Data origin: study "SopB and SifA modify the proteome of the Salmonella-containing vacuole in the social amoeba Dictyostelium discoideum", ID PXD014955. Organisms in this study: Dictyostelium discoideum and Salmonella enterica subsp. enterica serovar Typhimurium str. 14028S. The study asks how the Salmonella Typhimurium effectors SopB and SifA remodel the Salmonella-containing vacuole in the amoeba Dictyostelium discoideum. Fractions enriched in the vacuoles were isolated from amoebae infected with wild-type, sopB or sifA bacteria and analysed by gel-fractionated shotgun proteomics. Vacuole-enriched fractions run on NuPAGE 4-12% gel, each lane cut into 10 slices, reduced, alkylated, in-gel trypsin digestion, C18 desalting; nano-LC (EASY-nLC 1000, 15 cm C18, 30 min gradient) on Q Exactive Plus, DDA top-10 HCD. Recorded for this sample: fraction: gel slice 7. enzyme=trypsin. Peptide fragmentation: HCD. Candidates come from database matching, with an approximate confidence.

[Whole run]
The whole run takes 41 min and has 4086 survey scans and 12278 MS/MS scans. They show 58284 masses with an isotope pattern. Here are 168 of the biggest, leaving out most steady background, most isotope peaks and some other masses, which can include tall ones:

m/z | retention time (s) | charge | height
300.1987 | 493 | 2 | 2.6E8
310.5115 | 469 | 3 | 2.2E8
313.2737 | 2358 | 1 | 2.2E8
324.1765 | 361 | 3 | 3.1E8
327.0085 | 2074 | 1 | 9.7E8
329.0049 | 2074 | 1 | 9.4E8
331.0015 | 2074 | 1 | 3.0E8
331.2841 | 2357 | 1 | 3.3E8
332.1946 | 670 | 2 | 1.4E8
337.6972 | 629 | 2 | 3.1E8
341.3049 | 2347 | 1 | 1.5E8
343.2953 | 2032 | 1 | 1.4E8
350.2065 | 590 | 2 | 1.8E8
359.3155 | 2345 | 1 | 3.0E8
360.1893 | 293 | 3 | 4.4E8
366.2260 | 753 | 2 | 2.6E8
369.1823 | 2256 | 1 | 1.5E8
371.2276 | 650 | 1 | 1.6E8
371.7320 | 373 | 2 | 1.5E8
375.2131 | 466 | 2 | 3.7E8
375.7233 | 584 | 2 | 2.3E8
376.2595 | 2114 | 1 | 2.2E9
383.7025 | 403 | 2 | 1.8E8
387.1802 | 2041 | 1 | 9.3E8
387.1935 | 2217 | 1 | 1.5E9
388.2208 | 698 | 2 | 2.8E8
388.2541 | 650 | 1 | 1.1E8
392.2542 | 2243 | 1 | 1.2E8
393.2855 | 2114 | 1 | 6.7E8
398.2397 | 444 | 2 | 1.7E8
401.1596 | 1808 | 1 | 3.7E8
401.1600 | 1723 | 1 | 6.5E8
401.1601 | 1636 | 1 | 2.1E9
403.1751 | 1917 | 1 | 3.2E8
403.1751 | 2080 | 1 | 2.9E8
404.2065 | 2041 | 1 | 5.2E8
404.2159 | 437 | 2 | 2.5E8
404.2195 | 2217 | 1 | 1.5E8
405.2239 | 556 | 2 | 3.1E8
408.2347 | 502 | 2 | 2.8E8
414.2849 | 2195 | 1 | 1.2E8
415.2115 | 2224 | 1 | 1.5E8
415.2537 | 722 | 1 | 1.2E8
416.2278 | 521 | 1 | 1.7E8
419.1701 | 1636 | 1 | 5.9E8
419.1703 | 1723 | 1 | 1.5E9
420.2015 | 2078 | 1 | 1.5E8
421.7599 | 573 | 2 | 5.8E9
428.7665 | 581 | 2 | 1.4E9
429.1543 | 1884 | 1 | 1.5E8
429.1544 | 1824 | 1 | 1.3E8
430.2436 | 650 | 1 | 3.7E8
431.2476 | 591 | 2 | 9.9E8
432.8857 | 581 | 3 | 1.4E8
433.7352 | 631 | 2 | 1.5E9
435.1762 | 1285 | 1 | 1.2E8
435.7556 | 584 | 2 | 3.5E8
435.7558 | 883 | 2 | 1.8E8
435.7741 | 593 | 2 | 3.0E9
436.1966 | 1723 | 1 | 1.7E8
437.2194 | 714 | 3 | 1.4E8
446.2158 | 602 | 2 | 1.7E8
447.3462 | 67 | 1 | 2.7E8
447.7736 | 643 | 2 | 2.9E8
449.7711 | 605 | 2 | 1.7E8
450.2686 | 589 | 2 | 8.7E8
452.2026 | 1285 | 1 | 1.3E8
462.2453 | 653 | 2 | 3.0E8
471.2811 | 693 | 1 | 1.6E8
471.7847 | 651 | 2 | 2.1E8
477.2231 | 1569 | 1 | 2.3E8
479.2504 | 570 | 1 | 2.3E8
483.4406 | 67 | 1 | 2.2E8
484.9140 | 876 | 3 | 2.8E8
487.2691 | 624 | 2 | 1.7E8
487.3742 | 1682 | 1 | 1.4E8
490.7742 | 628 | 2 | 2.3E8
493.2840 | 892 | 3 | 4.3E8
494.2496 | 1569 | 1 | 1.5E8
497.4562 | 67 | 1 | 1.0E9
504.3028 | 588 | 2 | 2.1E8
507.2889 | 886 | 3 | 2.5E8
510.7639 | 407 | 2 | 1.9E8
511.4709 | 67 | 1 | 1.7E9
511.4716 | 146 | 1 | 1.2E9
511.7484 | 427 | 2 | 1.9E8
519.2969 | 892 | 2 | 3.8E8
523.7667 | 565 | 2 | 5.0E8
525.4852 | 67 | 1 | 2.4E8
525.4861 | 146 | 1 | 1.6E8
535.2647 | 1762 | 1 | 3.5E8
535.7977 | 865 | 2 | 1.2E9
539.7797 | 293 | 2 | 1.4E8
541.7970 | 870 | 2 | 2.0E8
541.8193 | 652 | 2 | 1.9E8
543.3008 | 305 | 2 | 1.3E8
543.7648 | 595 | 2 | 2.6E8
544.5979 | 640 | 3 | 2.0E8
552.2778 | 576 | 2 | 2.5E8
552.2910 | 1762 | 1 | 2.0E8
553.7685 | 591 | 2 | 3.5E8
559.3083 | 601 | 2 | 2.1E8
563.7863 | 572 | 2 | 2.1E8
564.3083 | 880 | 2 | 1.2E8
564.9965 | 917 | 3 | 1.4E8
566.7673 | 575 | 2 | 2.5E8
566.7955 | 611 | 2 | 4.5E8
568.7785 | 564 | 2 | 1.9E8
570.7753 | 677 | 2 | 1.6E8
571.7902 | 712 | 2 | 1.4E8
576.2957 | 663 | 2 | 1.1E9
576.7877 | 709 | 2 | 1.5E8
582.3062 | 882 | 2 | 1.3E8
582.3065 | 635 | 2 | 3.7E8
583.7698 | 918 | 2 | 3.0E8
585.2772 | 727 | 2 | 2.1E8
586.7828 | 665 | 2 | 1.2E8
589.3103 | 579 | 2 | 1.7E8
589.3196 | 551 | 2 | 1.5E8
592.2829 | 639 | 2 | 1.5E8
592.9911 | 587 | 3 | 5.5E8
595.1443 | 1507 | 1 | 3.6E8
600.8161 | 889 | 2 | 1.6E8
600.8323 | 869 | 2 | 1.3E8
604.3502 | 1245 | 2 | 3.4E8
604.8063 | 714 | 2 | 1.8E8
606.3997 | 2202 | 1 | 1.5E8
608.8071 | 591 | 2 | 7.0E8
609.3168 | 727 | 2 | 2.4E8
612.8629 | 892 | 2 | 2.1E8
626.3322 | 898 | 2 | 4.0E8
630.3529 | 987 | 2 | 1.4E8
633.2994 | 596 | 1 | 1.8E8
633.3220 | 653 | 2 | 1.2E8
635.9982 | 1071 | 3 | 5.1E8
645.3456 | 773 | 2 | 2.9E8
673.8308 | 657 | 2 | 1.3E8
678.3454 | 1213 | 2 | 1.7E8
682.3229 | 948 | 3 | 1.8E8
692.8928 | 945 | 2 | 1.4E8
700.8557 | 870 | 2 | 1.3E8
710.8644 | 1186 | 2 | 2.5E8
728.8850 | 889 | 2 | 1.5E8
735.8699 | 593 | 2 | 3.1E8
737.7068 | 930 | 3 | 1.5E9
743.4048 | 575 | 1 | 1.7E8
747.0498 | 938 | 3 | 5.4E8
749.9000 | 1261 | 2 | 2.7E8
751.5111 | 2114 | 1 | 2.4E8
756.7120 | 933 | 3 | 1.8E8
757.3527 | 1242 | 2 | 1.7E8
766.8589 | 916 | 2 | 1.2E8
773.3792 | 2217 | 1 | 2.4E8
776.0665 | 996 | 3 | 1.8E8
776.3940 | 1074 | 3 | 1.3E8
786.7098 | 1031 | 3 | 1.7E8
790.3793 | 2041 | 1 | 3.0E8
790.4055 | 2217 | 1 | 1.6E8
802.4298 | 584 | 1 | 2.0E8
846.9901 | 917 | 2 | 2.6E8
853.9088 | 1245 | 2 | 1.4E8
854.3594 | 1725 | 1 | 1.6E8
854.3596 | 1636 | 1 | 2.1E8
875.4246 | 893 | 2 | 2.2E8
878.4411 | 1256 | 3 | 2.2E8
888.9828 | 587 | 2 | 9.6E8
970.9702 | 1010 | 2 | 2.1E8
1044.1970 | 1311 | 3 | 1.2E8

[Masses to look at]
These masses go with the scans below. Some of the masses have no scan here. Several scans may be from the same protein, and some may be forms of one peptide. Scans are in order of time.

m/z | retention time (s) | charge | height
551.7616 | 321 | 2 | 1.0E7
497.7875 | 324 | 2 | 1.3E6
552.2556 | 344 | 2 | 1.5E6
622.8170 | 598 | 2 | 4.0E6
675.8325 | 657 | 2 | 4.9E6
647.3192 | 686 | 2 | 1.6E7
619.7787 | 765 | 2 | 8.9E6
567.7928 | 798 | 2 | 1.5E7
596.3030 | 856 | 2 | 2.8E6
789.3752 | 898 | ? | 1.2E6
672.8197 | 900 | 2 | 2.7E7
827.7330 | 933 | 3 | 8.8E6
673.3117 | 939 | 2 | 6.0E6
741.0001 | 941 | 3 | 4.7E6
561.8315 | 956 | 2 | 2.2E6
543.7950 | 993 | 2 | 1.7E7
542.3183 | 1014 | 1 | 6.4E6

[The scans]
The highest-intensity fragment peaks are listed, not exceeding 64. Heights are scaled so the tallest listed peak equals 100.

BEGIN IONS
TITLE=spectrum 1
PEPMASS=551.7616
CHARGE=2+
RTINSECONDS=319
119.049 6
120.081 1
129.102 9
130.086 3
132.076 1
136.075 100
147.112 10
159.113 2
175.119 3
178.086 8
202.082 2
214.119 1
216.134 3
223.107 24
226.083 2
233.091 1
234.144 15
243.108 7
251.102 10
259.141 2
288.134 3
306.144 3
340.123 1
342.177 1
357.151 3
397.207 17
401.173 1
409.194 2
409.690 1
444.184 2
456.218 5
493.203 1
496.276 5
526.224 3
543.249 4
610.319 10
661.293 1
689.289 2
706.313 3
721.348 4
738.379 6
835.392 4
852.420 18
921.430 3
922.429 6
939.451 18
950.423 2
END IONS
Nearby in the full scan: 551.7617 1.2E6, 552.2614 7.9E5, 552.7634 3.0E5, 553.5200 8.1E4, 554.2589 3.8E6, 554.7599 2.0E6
Fragment ions: 136.075 = immonium Y, 223.107 = a2, 939.451 = y8, 852.420 = y7, 397.207 = y3, 234.144 = y2, 147.112 = y1, 610.319 = y5, 251.102 = b2, 129.102 = y1-18, 243.108 = int NQ, 738.379 = y6, 922.429 = y8-17, 496.276 = y4, 456.218 = int NQNV, 721.348 = y6-17, 543.249 = precursor-17^2, 835.392 = y7-17, 130.086 = y1-17, 357.151 = int NQN, 706.313 = b6, 216.134 = y2-18, 444.184 = int SNQN, 689.289 = b6-17, 202.082 = int SN, 233.091 = b2-18, 342.177 = int QNV, 493.203 = b4, 214.119 = int NV
Peptide: YSNQNVYSK (high, 99%)

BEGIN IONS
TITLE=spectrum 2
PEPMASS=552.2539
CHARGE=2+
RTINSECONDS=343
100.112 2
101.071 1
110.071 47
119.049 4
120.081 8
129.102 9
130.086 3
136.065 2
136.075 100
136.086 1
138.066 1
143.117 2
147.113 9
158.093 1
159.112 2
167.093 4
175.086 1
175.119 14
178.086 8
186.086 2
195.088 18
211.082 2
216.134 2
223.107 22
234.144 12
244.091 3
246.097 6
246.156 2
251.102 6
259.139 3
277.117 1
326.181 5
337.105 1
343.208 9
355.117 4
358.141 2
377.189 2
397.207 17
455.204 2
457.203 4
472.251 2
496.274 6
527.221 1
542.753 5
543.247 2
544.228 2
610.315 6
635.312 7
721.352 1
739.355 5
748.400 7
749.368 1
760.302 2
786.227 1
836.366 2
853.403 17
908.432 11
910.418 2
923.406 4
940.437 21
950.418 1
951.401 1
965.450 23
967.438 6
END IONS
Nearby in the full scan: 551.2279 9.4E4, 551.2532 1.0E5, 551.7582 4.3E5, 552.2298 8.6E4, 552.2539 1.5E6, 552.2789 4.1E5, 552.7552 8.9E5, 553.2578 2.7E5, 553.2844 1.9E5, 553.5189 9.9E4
Against scan 1, the neutral mass is about 0.98 Da heavier. Recurring here: that scan's b2, y1, y2, y3, y4 and y5. Moved by the same mass: scan 1's y6 to 739.355, y7 to 853.403, y8 to 940.437.
Fragment ions: 136.075 = immonium Y, 223.107 = a2, 940.437 = y8, 853.403 = y7, 397.207 = y3, 234.144 = y2, 129.102 = y1-18, 147.113 = y1, 496.274 = y4, 251.102 = b2, 610.315 = y5, 739.355 = y6, 923.406 = y8-17, 457.203 = int NQ[Deamidated]NV, 244.091 = int NQ[Deamidated], 130.086 = y1-17, 216.134 = y2-18, 543.247 = precursor-18^2, 721.352 = y6-18
Peptide: YSNQ[Deamidated]NVYSK (fairly high, 95%)

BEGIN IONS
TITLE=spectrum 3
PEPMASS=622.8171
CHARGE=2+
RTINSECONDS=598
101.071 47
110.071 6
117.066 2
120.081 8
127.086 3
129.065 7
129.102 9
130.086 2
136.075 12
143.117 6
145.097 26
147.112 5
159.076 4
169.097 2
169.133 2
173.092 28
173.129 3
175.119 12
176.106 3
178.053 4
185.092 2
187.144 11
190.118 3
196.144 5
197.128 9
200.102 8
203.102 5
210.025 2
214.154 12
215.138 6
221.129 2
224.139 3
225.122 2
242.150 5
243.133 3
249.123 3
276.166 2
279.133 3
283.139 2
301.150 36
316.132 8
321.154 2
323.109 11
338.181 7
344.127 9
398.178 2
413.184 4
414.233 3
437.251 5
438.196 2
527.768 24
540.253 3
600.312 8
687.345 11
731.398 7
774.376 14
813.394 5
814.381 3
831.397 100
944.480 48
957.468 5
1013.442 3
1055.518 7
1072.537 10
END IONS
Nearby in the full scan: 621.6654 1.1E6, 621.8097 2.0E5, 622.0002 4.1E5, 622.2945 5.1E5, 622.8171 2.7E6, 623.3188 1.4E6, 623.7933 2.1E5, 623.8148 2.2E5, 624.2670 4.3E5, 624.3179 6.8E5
Fragment ions: 831.397 = y7, 944.480 = y8, 101.071 = immonium Q, 301.150 = b3, 173.092 = b2, 145.097 = a2, 527.768 = y9-18^2, 774.376 = y6, 214.154 = int QI-28, 136.075 = immonium Y, 175.119 = y1, 687.345 = y5, 1072.537 = y9, 200.102 = int AQ, 600.312 = y4, 1055.518 = y9-17, 338.181 = y2, 242.150 = int QI, 437.251 = y3, 813.394 = y7-18, 414.233 = b4, 283.139 = b3-18, 321.154 = y2-17
Peptide: TAQIGSSYVYR (high, 99%)

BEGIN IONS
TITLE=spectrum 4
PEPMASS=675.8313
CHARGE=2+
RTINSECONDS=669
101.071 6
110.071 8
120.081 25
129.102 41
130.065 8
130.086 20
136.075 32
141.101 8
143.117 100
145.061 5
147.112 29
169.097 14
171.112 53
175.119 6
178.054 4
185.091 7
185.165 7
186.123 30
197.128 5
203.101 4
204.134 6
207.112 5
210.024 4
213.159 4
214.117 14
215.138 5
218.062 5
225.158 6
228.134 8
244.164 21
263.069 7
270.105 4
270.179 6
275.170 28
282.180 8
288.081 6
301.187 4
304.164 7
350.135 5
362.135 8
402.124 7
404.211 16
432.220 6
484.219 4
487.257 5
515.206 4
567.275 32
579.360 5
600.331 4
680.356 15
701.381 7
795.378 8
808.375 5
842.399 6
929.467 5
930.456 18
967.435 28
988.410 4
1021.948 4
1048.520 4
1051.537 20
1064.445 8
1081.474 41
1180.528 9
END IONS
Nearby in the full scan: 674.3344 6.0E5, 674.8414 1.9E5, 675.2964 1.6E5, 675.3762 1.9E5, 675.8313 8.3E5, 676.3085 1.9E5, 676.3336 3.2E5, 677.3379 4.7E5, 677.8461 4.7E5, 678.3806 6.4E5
Fragment ions: 143.117 = a2, 171.112 = b2, 1081.474 = y9, 129.102 = y1-18, 136.075 = immonium Y, 567.275 = y5, 186.123 = int VN-28, 147.112 = y1, 275.170 = y3, 967.435 = y8, 130.086 = y1-17, 404.211 = y4, 680.356 = y6, 214.117 = int VN, 1180.528 = y10, 1064.445 = y9-17, 795.378 = y7, 402.124 = int ND[Carbamidomethyl]D, 185.165 = int LV-28, 270.179 = b3, 288.081 = int D[Carbamidomethyl]D, 350.135 = int YEG, 213.159 = int LV, 515.206 = int ND[Carbamidomethyl]DI, 484.219 = y8^2
Peptide: GLVND[Carbamidomethyl]DIYEGAK (medium, 65%); or GLVNDD[Carbamidomethyl]IYEGAK (very low, 5%)

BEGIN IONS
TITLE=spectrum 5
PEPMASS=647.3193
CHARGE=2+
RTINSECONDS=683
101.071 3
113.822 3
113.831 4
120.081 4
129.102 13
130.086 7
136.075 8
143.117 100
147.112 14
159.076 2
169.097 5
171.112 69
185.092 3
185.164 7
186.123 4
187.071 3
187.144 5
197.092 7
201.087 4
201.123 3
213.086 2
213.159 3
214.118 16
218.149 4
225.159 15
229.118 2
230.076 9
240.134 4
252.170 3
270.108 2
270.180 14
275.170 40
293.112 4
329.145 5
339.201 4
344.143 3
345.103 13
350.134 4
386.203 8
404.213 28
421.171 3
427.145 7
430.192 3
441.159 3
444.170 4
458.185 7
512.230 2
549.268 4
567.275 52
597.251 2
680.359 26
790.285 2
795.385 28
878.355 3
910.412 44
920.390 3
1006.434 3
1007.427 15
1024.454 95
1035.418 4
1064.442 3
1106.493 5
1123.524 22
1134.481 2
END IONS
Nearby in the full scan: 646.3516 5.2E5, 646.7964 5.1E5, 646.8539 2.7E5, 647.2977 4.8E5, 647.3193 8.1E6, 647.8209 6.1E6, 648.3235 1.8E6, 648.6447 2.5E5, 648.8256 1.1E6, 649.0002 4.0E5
Fragment ions: 143.117 = a2, 1024.454 = y9, 171.112 = b2, 567.275 = y5, 910.412 = y8, 275.170 = y3, 404.213 = y4, 795.385 = y7, 680.359 = y6, 1123.524 = y10, 214.118 = int VN, 1007.427 = y9-17, 147.112 = y1, 270.180 = b3, 129.102 = y1-18, 345.103 = int NDD, 230.076 = int ND, 386.203 = y4-18, 136.075 = immonium Y, 458.185 = int NDDI, 130.086 = y1-17, 185.164 = int LV-28, 329.145 = int VND, 1106.493 = y10-17, 444.170 = int VNDD, 186.123 = int VN-28, 350.134 = int YEG, 218.149 = y2, 293.112 = int YE, 549.268 = y5-18, 1006.434 = y9-18, 187.071 = int EG, 201.123 = y2-17, 421.171 = int YEGA, 252.170 = b3-18, 213.159 = int LV, 344.143 = int DDI, 597.251 = b6-17, 229.118 = int DI, 159.076 = int EG-28
Peptide: GLVNDDIYEGAK (high, 99%)

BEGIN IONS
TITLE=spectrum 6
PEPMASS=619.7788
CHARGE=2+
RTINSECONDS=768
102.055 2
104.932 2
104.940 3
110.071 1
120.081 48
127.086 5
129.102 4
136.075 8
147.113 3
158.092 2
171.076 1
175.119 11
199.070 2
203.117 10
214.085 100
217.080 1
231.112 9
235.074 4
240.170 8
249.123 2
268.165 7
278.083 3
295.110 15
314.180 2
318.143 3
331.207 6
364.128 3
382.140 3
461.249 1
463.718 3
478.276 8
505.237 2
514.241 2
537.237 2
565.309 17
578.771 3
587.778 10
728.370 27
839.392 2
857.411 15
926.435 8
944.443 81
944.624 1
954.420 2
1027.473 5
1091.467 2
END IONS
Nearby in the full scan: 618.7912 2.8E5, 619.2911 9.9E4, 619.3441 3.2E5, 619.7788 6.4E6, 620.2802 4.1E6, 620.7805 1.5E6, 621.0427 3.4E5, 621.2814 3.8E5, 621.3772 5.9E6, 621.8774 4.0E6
Fragment ions: 944.443 = y8, 120.081 = immonium F, 728.370 = y6, 565.309 = y5, 295.110 = b2, 857.411 = y7, 175.119 = y1, 587.778 = precursor-64^2, 231.112 = b2-64, 926.435 = y8-18, 136.075 = immonium Y, 478.276 = y4, 331.207 = y3, 1027.473 = y9-64, 235.074 = int M[Oxidation]S, 382.140 = b3, 364.128 = b3-18, 318.143 = b3-64, 463.718 = y8-18^2, 1091.467 = y9, 314.180 = y3-17, 839.392 = y7-18, 537.237 = y9-18^2, 199.070 = int SE-18, 102.055 = immonium E, 158.092 = y1-17, 217.080 = int SE, 461.249 = y4-17
Peptide: FM[Oxidation]SEYSFGVR (high, 99%)

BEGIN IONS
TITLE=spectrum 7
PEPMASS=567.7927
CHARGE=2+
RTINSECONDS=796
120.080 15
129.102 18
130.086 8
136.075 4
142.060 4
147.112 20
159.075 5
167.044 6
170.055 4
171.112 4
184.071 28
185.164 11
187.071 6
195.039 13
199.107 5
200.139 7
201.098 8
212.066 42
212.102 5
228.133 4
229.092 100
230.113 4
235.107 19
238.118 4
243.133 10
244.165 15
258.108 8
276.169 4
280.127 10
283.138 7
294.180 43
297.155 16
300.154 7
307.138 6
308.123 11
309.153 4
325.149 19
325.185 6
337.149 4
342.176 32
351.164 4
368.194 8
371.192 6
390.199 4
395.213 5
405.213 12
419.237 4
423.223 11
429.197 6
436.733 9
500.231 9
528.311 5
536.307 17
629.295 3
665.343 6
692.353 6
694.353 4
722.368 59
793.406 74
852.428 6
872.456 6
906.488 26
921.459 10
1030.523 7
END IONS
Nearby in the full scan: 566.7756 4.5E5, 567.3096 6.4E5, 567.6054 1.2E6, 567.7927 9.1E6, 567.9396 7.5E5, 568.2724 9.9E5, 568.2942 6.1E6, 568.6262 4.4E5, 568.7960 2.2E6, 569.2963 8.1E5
Fragment ions: 229.092 = b2, 793.406 = y7, 722.368 = y6, 294.180 = y2, 212.066 = b2-17, 342.176 = b3, 906.488 = y8, 147.112 = y1, 325.149 = b3-17, 129.102 = y1-18, 536.307 = y4, 120.080 = immonium F, 405.213 = y3-18, 423.223 = y3, 243.133 = int EL, 258.108 = int AGE, 201.098 = a2, 130.086 = y1-17, 200.139 = int NL-28, 300.154 = int GEL, 187.071 = int GE, 429.197 = int GELE, 665.343 = y5, 371.192 = int LAGE, 159.075 = int GE-28, 228.133 = int NL, 276.169 = y2-18, 694.353 = b7-18, 390.199 = int LEF
Peptide: NNLAGELEFK (high, 99%)

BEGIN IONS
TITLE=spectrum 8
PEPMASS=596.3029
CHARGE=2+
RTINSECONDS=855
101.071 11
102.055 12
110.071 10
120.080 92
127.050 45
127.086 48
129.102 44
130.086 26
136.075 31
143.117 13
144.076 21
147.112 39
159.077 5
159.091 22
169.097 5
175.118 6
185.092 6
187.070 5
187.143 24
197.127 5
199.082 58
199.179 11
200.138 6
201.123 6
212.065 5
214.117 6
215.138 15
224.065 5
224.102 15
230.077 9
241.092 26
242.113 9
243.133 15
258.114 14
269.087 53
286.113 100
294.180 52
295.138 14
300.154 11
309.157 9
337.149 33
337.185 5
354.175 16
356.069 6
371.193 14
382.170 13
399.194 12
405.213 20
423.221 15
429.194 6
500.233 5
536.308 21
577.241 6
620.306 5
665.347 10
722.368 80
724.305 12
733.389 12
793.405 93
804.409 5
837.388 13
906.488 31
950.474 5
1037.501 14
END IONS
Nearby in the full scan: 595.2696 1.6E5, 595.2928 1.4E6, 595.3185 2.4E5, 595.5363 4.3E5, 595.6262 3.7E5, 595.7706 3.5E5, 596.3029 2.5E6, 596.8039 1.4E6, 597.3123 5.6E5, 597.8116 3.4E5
Against scan 7, this peptide measures about 57.02 Da heavier. Shared peaks include that scan's y1, y2, y3, y4, y5, y6, y7 and y8. Moved by the same mass: that scan's b2 to 286.113, b3 to 399.194.
Fragment ions: 286.113 = b2, 793.405 = y7, 120.080 = immonium F, 722.368 = y6, 269.087 = b2-17, 294.180 = y2, 129.102 = y1-18, 147.112 = y1, 906.488 = y8, 130.086 = y1-17, 144.076 = a1, 536.308 = y4, 405.213 = y3-18, 243.133 = int EL, 215.138 = int EL-28, 423.221 = y3, 371.193 = int LAGE, 382.170 = b3-17, 399.194 = b3, 102.055 = immonium E, 300.154 = int GEL, 665.347 = y5, 429.194 = int GELE, 187.070 = int GE, 159.077 = int GE-28
Peptide: [Carbamidomethyl]-NNLAGELEFK (low, 60%)

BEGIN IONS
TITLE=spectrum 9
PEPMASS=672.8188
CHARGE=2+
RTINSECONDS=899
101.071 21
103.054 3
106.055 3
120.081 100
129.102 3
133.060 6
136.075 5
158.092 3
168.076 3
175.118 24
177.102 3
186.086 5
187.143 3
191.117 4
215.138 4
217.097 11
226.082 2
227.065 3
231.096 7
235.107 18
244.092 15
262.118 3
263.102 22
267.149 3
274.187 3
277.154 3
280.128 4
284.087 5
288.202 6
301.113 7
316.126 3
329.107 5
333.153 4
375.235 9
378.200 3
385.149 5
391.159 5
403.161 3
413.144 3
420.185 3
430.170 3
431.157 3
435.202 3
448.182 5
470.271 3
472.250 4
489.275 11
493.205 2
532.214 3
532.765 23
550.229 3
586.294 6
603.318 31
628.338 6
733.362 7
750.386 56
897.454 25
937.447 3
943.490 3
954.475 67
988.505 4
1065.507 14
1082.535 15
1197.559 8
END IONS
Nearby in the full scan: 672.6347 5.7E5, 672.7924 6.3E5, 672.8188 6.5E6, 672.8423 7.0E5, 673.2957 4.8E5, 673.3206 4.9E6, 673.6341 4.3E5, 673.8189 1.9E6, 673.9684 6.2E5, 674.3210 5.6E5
Fragment ions: 120.081 = immonium F, 954.475 = y8, 750.386 = y6, 603.318 = y5, 897.454 = y7, 175.118 = y1, 532.765 = y9-18^2, 263.102 = b2, 101.071 = immonium Q, 235.107 = a2, 1082.535 = y9, 244.092 = int DQ, 1065.507 = y9-17, 489.275 = y4, 375.235 = y3, 1197.559 = y10, 301.113 = int DQG, 733.362 = y6-17, 586.294 = y5-17, 288.202 = y2, 186.086 = int QG, 448.182 = b4, 391.159 = b3, 333.153 = int QGF, 472.250 = y4-17, 937.447 = y8-17, 158.092 = y1-17, 420.185 = a4, 430.170 = b4-18, 316.126 = int NNS, 431.157 = b4-17, 262.118 = int FN
Peptide: FDQGFFNNSIR (high, 99%)

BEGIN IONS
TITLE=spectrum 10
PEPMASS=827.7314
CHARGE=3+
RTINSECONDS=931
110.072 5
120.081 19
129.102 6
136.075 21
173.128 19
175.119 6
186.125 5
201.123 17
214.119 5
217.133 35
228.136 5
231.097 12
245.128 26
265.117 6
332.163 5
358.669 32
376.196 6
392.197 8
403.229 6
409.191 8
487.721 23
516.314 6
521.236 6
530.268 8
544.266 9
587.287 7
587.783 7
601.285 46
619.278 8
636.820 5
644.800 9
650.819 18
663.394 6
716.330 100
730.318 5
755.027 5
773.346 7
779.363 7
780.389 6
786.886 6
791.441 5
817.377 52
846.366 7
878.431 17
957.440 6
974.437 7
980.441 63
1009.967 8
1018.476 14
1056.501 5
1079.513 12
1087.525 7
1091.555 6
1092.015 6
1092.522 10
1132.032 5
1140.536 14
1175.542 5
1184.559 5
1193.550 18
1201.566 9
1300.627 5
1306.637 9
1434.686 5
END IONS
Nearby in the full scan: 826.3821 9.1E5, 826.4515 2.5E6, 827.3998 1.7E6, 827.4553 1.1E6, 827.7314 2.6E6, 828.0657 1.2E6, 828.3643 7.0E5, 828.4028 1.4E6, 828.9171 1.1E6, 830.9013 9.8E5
Fragment ions: 716.330 = y6, 980.441 = y8, 817.377 = y7, 217.133 = int PF-28, 358.669 = y6^2, 245.128 = int PF, 136.075 = immonium Y, 120.081 = immonium F, 173.128 = a2, 1193.550 = y10, 201.123 = b2, 1140.536 = y19^2, 1018.476 = y17^2, 1079.513 = y9, 231.097 = int ET, 1092.522 = y18^2 M+1, 1306.637 = y11, 409.191 = y7^2, 619.278 = y5, 1009.967 = y17-17^2, 392.197 = int PFF, 587.783 = b10^2, 1092.015 = y18^2, 521.236 = int PFFE, 265.117 = int YT, 376.196 = y3, 175.119 = y1, 1175.542 = y10-18, 332.163 = int SPF, 1132.032 = y19-17^2, 1434.686 = y12, 214.119 = int NV, 110.072 = immonium H, 186.125 = int NV-28, 228.136 = int LN
Peptide: ISPFFETSHQLNVYTPNENSR as its M+1 isotope (high, 99%)

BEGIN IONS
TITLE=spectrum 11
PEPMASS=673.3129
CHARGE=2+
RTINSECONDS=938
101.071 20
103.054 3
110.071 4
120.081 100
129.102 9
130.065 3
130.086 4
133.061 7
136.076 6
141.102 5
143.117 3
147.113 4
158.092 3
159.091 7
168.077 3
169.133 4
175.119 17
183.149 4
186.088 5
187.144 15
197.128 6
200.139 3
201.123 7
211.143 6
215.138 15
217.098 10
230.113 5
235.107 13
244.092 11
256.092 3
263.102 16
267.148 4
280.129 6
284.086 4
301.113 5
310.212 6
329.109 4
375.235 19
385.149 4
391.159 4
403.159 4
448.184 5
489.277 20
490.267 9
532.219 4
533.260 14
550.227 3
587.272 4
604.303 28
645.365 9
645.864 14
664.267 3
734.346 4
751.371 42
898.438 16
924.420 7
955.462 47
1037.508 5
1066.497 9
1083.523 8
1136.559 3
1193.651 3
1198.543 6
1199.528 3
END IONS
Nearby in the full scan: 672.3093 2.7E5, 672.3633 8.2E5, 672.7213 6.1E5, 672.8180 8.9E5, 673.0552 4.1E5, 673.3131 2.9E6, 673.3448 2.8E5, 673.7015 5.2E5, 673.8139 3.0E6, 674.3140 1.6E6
Relative to scan 9, this peptide measures about 0.99 Da heavier. The peaks in common include that scan's b2, b3, b4, y1, y3 and y4. Moved by the same mass: that scan's y5 to 604.303, y6 to 751.371, y7 to 898.438, y8 to 955.462, y9 to 1083.523.
Fragment ions: 120.081 = immonium F, 955.462 = y8, 751.371 = y6, 604.303 = y5, 489.277 = y4, 101.071 = immonium Q, 375.235 = y3, 175.119 = y1, 898.438 = y7, 263.102 = b2, 533.260 = y9-18^2, 235.107 = a2, 244.092 = int DQ, 1066.497 = y9-17, 1083.523 = y9, 201.123 = int SI, 1198.543 = y10, 186.088 = int QG, 301.113 = int DQG, 448.184 = b4, 391.159 = b3, 587.272 = y5-17, 734.346 = y6-17, 158.092 = y1-17
Peptide: FDQGFFN[Deamidated]NSIR (low, 50%); or FDQGFFNN[Deamidated]SIR (low, 45%)

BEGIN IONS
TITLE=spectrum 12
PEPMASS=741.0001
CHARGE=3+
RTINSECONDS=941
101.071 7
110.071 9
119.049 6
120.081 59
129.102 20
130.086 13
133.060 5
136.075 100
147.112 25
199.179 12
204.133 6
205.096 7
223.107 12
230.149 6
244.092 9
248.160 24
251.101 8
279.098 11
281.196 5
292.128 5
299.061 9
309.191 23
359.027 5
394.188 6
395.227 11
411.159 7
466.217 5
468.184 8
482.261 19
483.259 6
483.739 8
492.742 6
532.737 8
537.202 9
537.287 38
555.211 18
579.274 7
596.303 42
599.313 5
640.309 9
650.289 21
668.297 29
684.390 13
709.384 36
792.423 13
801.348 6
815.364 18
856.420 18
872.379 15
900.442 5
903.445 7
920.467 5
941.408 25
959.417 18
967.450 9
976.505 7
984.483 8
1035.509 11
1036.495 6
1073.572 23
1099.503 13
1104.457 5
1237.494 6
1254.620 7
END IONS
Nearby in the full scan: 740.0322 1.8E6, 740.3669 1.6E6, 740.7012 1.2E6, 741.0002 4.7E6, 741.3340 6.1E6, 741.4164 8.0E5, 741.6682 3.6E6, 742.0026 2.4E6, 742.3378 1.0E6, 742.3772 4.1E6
Fragment ions: 136.075 = immonium Y, 120.081 = immonium F, 596.303 = y5, 709.384 = y6, 668.297 = b7, 147.112 = y1, 941.408 = b10-18, 248.160 = y2, 650.289 = b7-18, 129.102 = y1-18, 482.261 = y4, 815.364 = b8, 856.420 = y7, 959.417 = b10, 555.211 = b6, 872.379 = b9, 130.086 = y1-17, 1099.503 = y9, 792.423 = y7-64, 223.107 = int SY-28, 395.227 = y3, 1035.509 = y9-64, 279.098 = int YD, 967.450 = y8-17, 110.071 = immonium H, 537.202 = b6-18, 244.092 = int DQ, 468.184 = b5, 483.739 = y8-18^2, 251.101 = int SY, 984.483 = y8, 579.274 = y5-17, 101.071 = immonium Q, 205.096 = int FG, 411.159 = b4, 230.149 = y2-18, 492.742 = y8^2, 292.128 = int FGS
Peptide: ADSHGSIFGSYDQM[Oxidation]INSFTK (high, 99%)

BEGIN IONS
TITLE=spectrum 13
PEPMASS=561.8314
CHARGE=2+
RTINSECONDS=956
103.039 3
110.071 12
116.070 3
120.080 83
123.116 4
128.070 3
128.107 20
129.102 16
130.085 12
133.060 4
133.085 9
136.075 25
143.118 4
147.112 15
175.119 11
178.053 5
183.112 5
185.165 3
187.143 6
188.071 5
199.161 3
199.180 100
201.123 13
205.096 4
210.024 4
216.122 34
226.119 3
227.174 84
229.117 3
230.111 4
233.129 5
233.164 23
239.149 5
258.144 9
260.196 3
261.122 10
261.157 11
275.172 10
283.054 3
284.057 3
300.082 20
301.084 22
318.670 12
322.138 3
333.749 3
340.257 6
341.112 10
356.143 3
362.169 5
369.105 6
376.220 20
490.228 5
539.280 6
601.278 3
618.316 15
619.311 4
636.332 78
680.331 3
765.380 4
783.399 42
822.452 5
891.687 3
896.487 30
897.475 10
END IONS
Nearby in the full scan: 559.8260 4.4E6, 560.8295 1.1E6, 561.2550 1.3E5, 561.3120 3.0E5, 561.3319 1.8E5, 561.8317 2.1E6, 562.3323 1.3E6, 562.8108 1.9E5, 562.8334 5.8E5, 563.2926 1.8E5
Fragment ions: 199.180 = a2, 227.174 = b2, 120.080 = immonium F, 636.332 = y5, 783.399 = y6, 896.487 = y7, 136.075 = immonium Y, 233.164 = int IF-28, 376.220 = y3, 129.102 = y1-18, 618.316 = y5-18, 147.112 = y1, 318.670 = y5^2, 130.085 = y1-17, 261.157 = int IF, 275.172 = y2, 261.122 = int PY, 258.144 = y2-17, 539.280 = y4, 340.257 = b3, 490.228 = int PYTQ, 233.129 = int PY-28, 362.169 = int PYT, 619.311 = y5-17, 765.380 = y6-18, 230.111 = int TQ
Peptide: LLIFPYTQK (high, 98%)

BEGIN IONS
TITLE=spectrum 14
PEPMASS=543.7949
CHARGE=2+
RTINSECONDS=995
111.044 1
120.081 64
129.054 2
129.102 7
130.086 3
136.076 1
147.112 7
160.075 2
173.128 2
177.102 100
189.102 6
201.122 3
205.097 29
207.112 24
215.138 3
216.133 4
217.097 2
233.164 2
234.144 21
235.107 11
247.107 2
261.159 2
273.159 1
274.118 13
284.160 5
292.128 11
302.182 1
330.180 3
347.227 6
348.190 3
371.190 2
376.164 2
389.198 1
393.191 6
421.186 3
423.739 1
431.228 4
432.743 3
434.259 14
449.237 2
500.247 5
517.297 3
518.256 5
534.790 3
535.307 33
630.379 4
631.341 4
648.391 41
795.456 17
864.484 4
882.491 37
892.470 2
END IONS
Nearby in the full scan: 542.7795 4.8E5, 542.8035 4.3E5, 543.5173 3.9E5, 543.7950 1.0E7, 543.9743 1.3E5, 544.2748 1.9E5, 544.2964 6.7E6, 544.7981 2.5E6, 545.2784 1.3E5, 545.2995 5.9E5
Fragment ions: 177.102 = a2, 120.081 = immonium F, 648.391 = y6, 882.491 = y8, 535.307 = y5, 205.097 = b2, 207.112 = int FS-28, 234.144 = y2, 795.456 = y7, 434.259 = y4, 274.118 = b3-18, 292.128 = b3, 235.107 = int FS, 129.102 = y1-18, 147.112 = y1, 347.227 = y3, 630.379 = y6-18, 864.484 = y8-18, 216.133 = y2-18, 348.190 = int SFL, 130.086 = y1-17, 534.790 = precursor-18^2, 432.743 = y8-18^2, 330.180 = int SFL-18, 215.138 = int LT, 421.186 = b4-18, 517.297 = y5-18, 201.122 = int SI, 233.164 = int FL-28, 217.097 = int FS-18, 449.237 = int SFLT, 173.128 = int SI-28, 261.159 = int FL
Peptide: GFSFLTSISK (high, 99%)

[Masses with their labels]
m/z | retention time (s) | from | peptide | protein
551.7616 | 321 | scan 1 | YSNQNVYSK | tom40
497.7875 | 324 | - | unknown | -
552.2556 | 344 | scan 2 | YSNQ[Deamidated]NVYSK | tom40
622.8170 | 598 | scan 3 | TAQIGSSYVYR | tom40
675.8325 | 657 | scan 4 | GLVND[Carbamidomethyl]DIYEGAK (uncertain) | tom40, if the peptide is right
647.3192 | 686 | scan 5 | GLVNDDIYEGAK | tom40
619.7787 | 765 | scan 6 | FM[Oxidation]SEYSFGVR | tom40
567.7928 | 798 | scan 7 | NNLAGELEFK | tom40
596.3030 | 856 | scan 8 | [Carbamidomethyl]-NNLAGELEFK (uncertain) | tom40, if the peptide is right
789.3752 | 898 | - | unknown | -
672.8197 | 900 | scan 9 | FDQGFFNNSIR | tom40
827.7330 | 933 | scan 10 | ISPFFETSHQLNVYTPNENSR as its M+1 isotope | tom40
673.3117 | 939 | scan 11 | FDQGFFN[Deamidated]NSIR (site uncertain) | tom40
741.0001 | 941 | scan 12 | ADSHGSIFGSYDQM[Oxidation]INSFTK | tom40
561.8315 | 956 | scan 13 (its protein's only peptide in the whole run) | LLIFPYTQK | Protein YIF1 (Q54XV4) (rests on one peptide)
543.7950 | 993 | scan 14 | GFSFLTSISK | tom40
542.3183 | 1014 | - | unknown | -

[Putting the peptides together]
- Scans 1, 2, 3, 5, 6, 7, 9, 10, 11, 12 and 14: 9 peptides of Translocase of outer mitochondrial membrane (tom40, Q76P15). These scans cover residues 54-65, 72-92, 96-104, 123-133, 146-155, 172-181, 220-230, 250-259 and 271-290 of its 314 residues. Scans 4 and 8 may belong here too.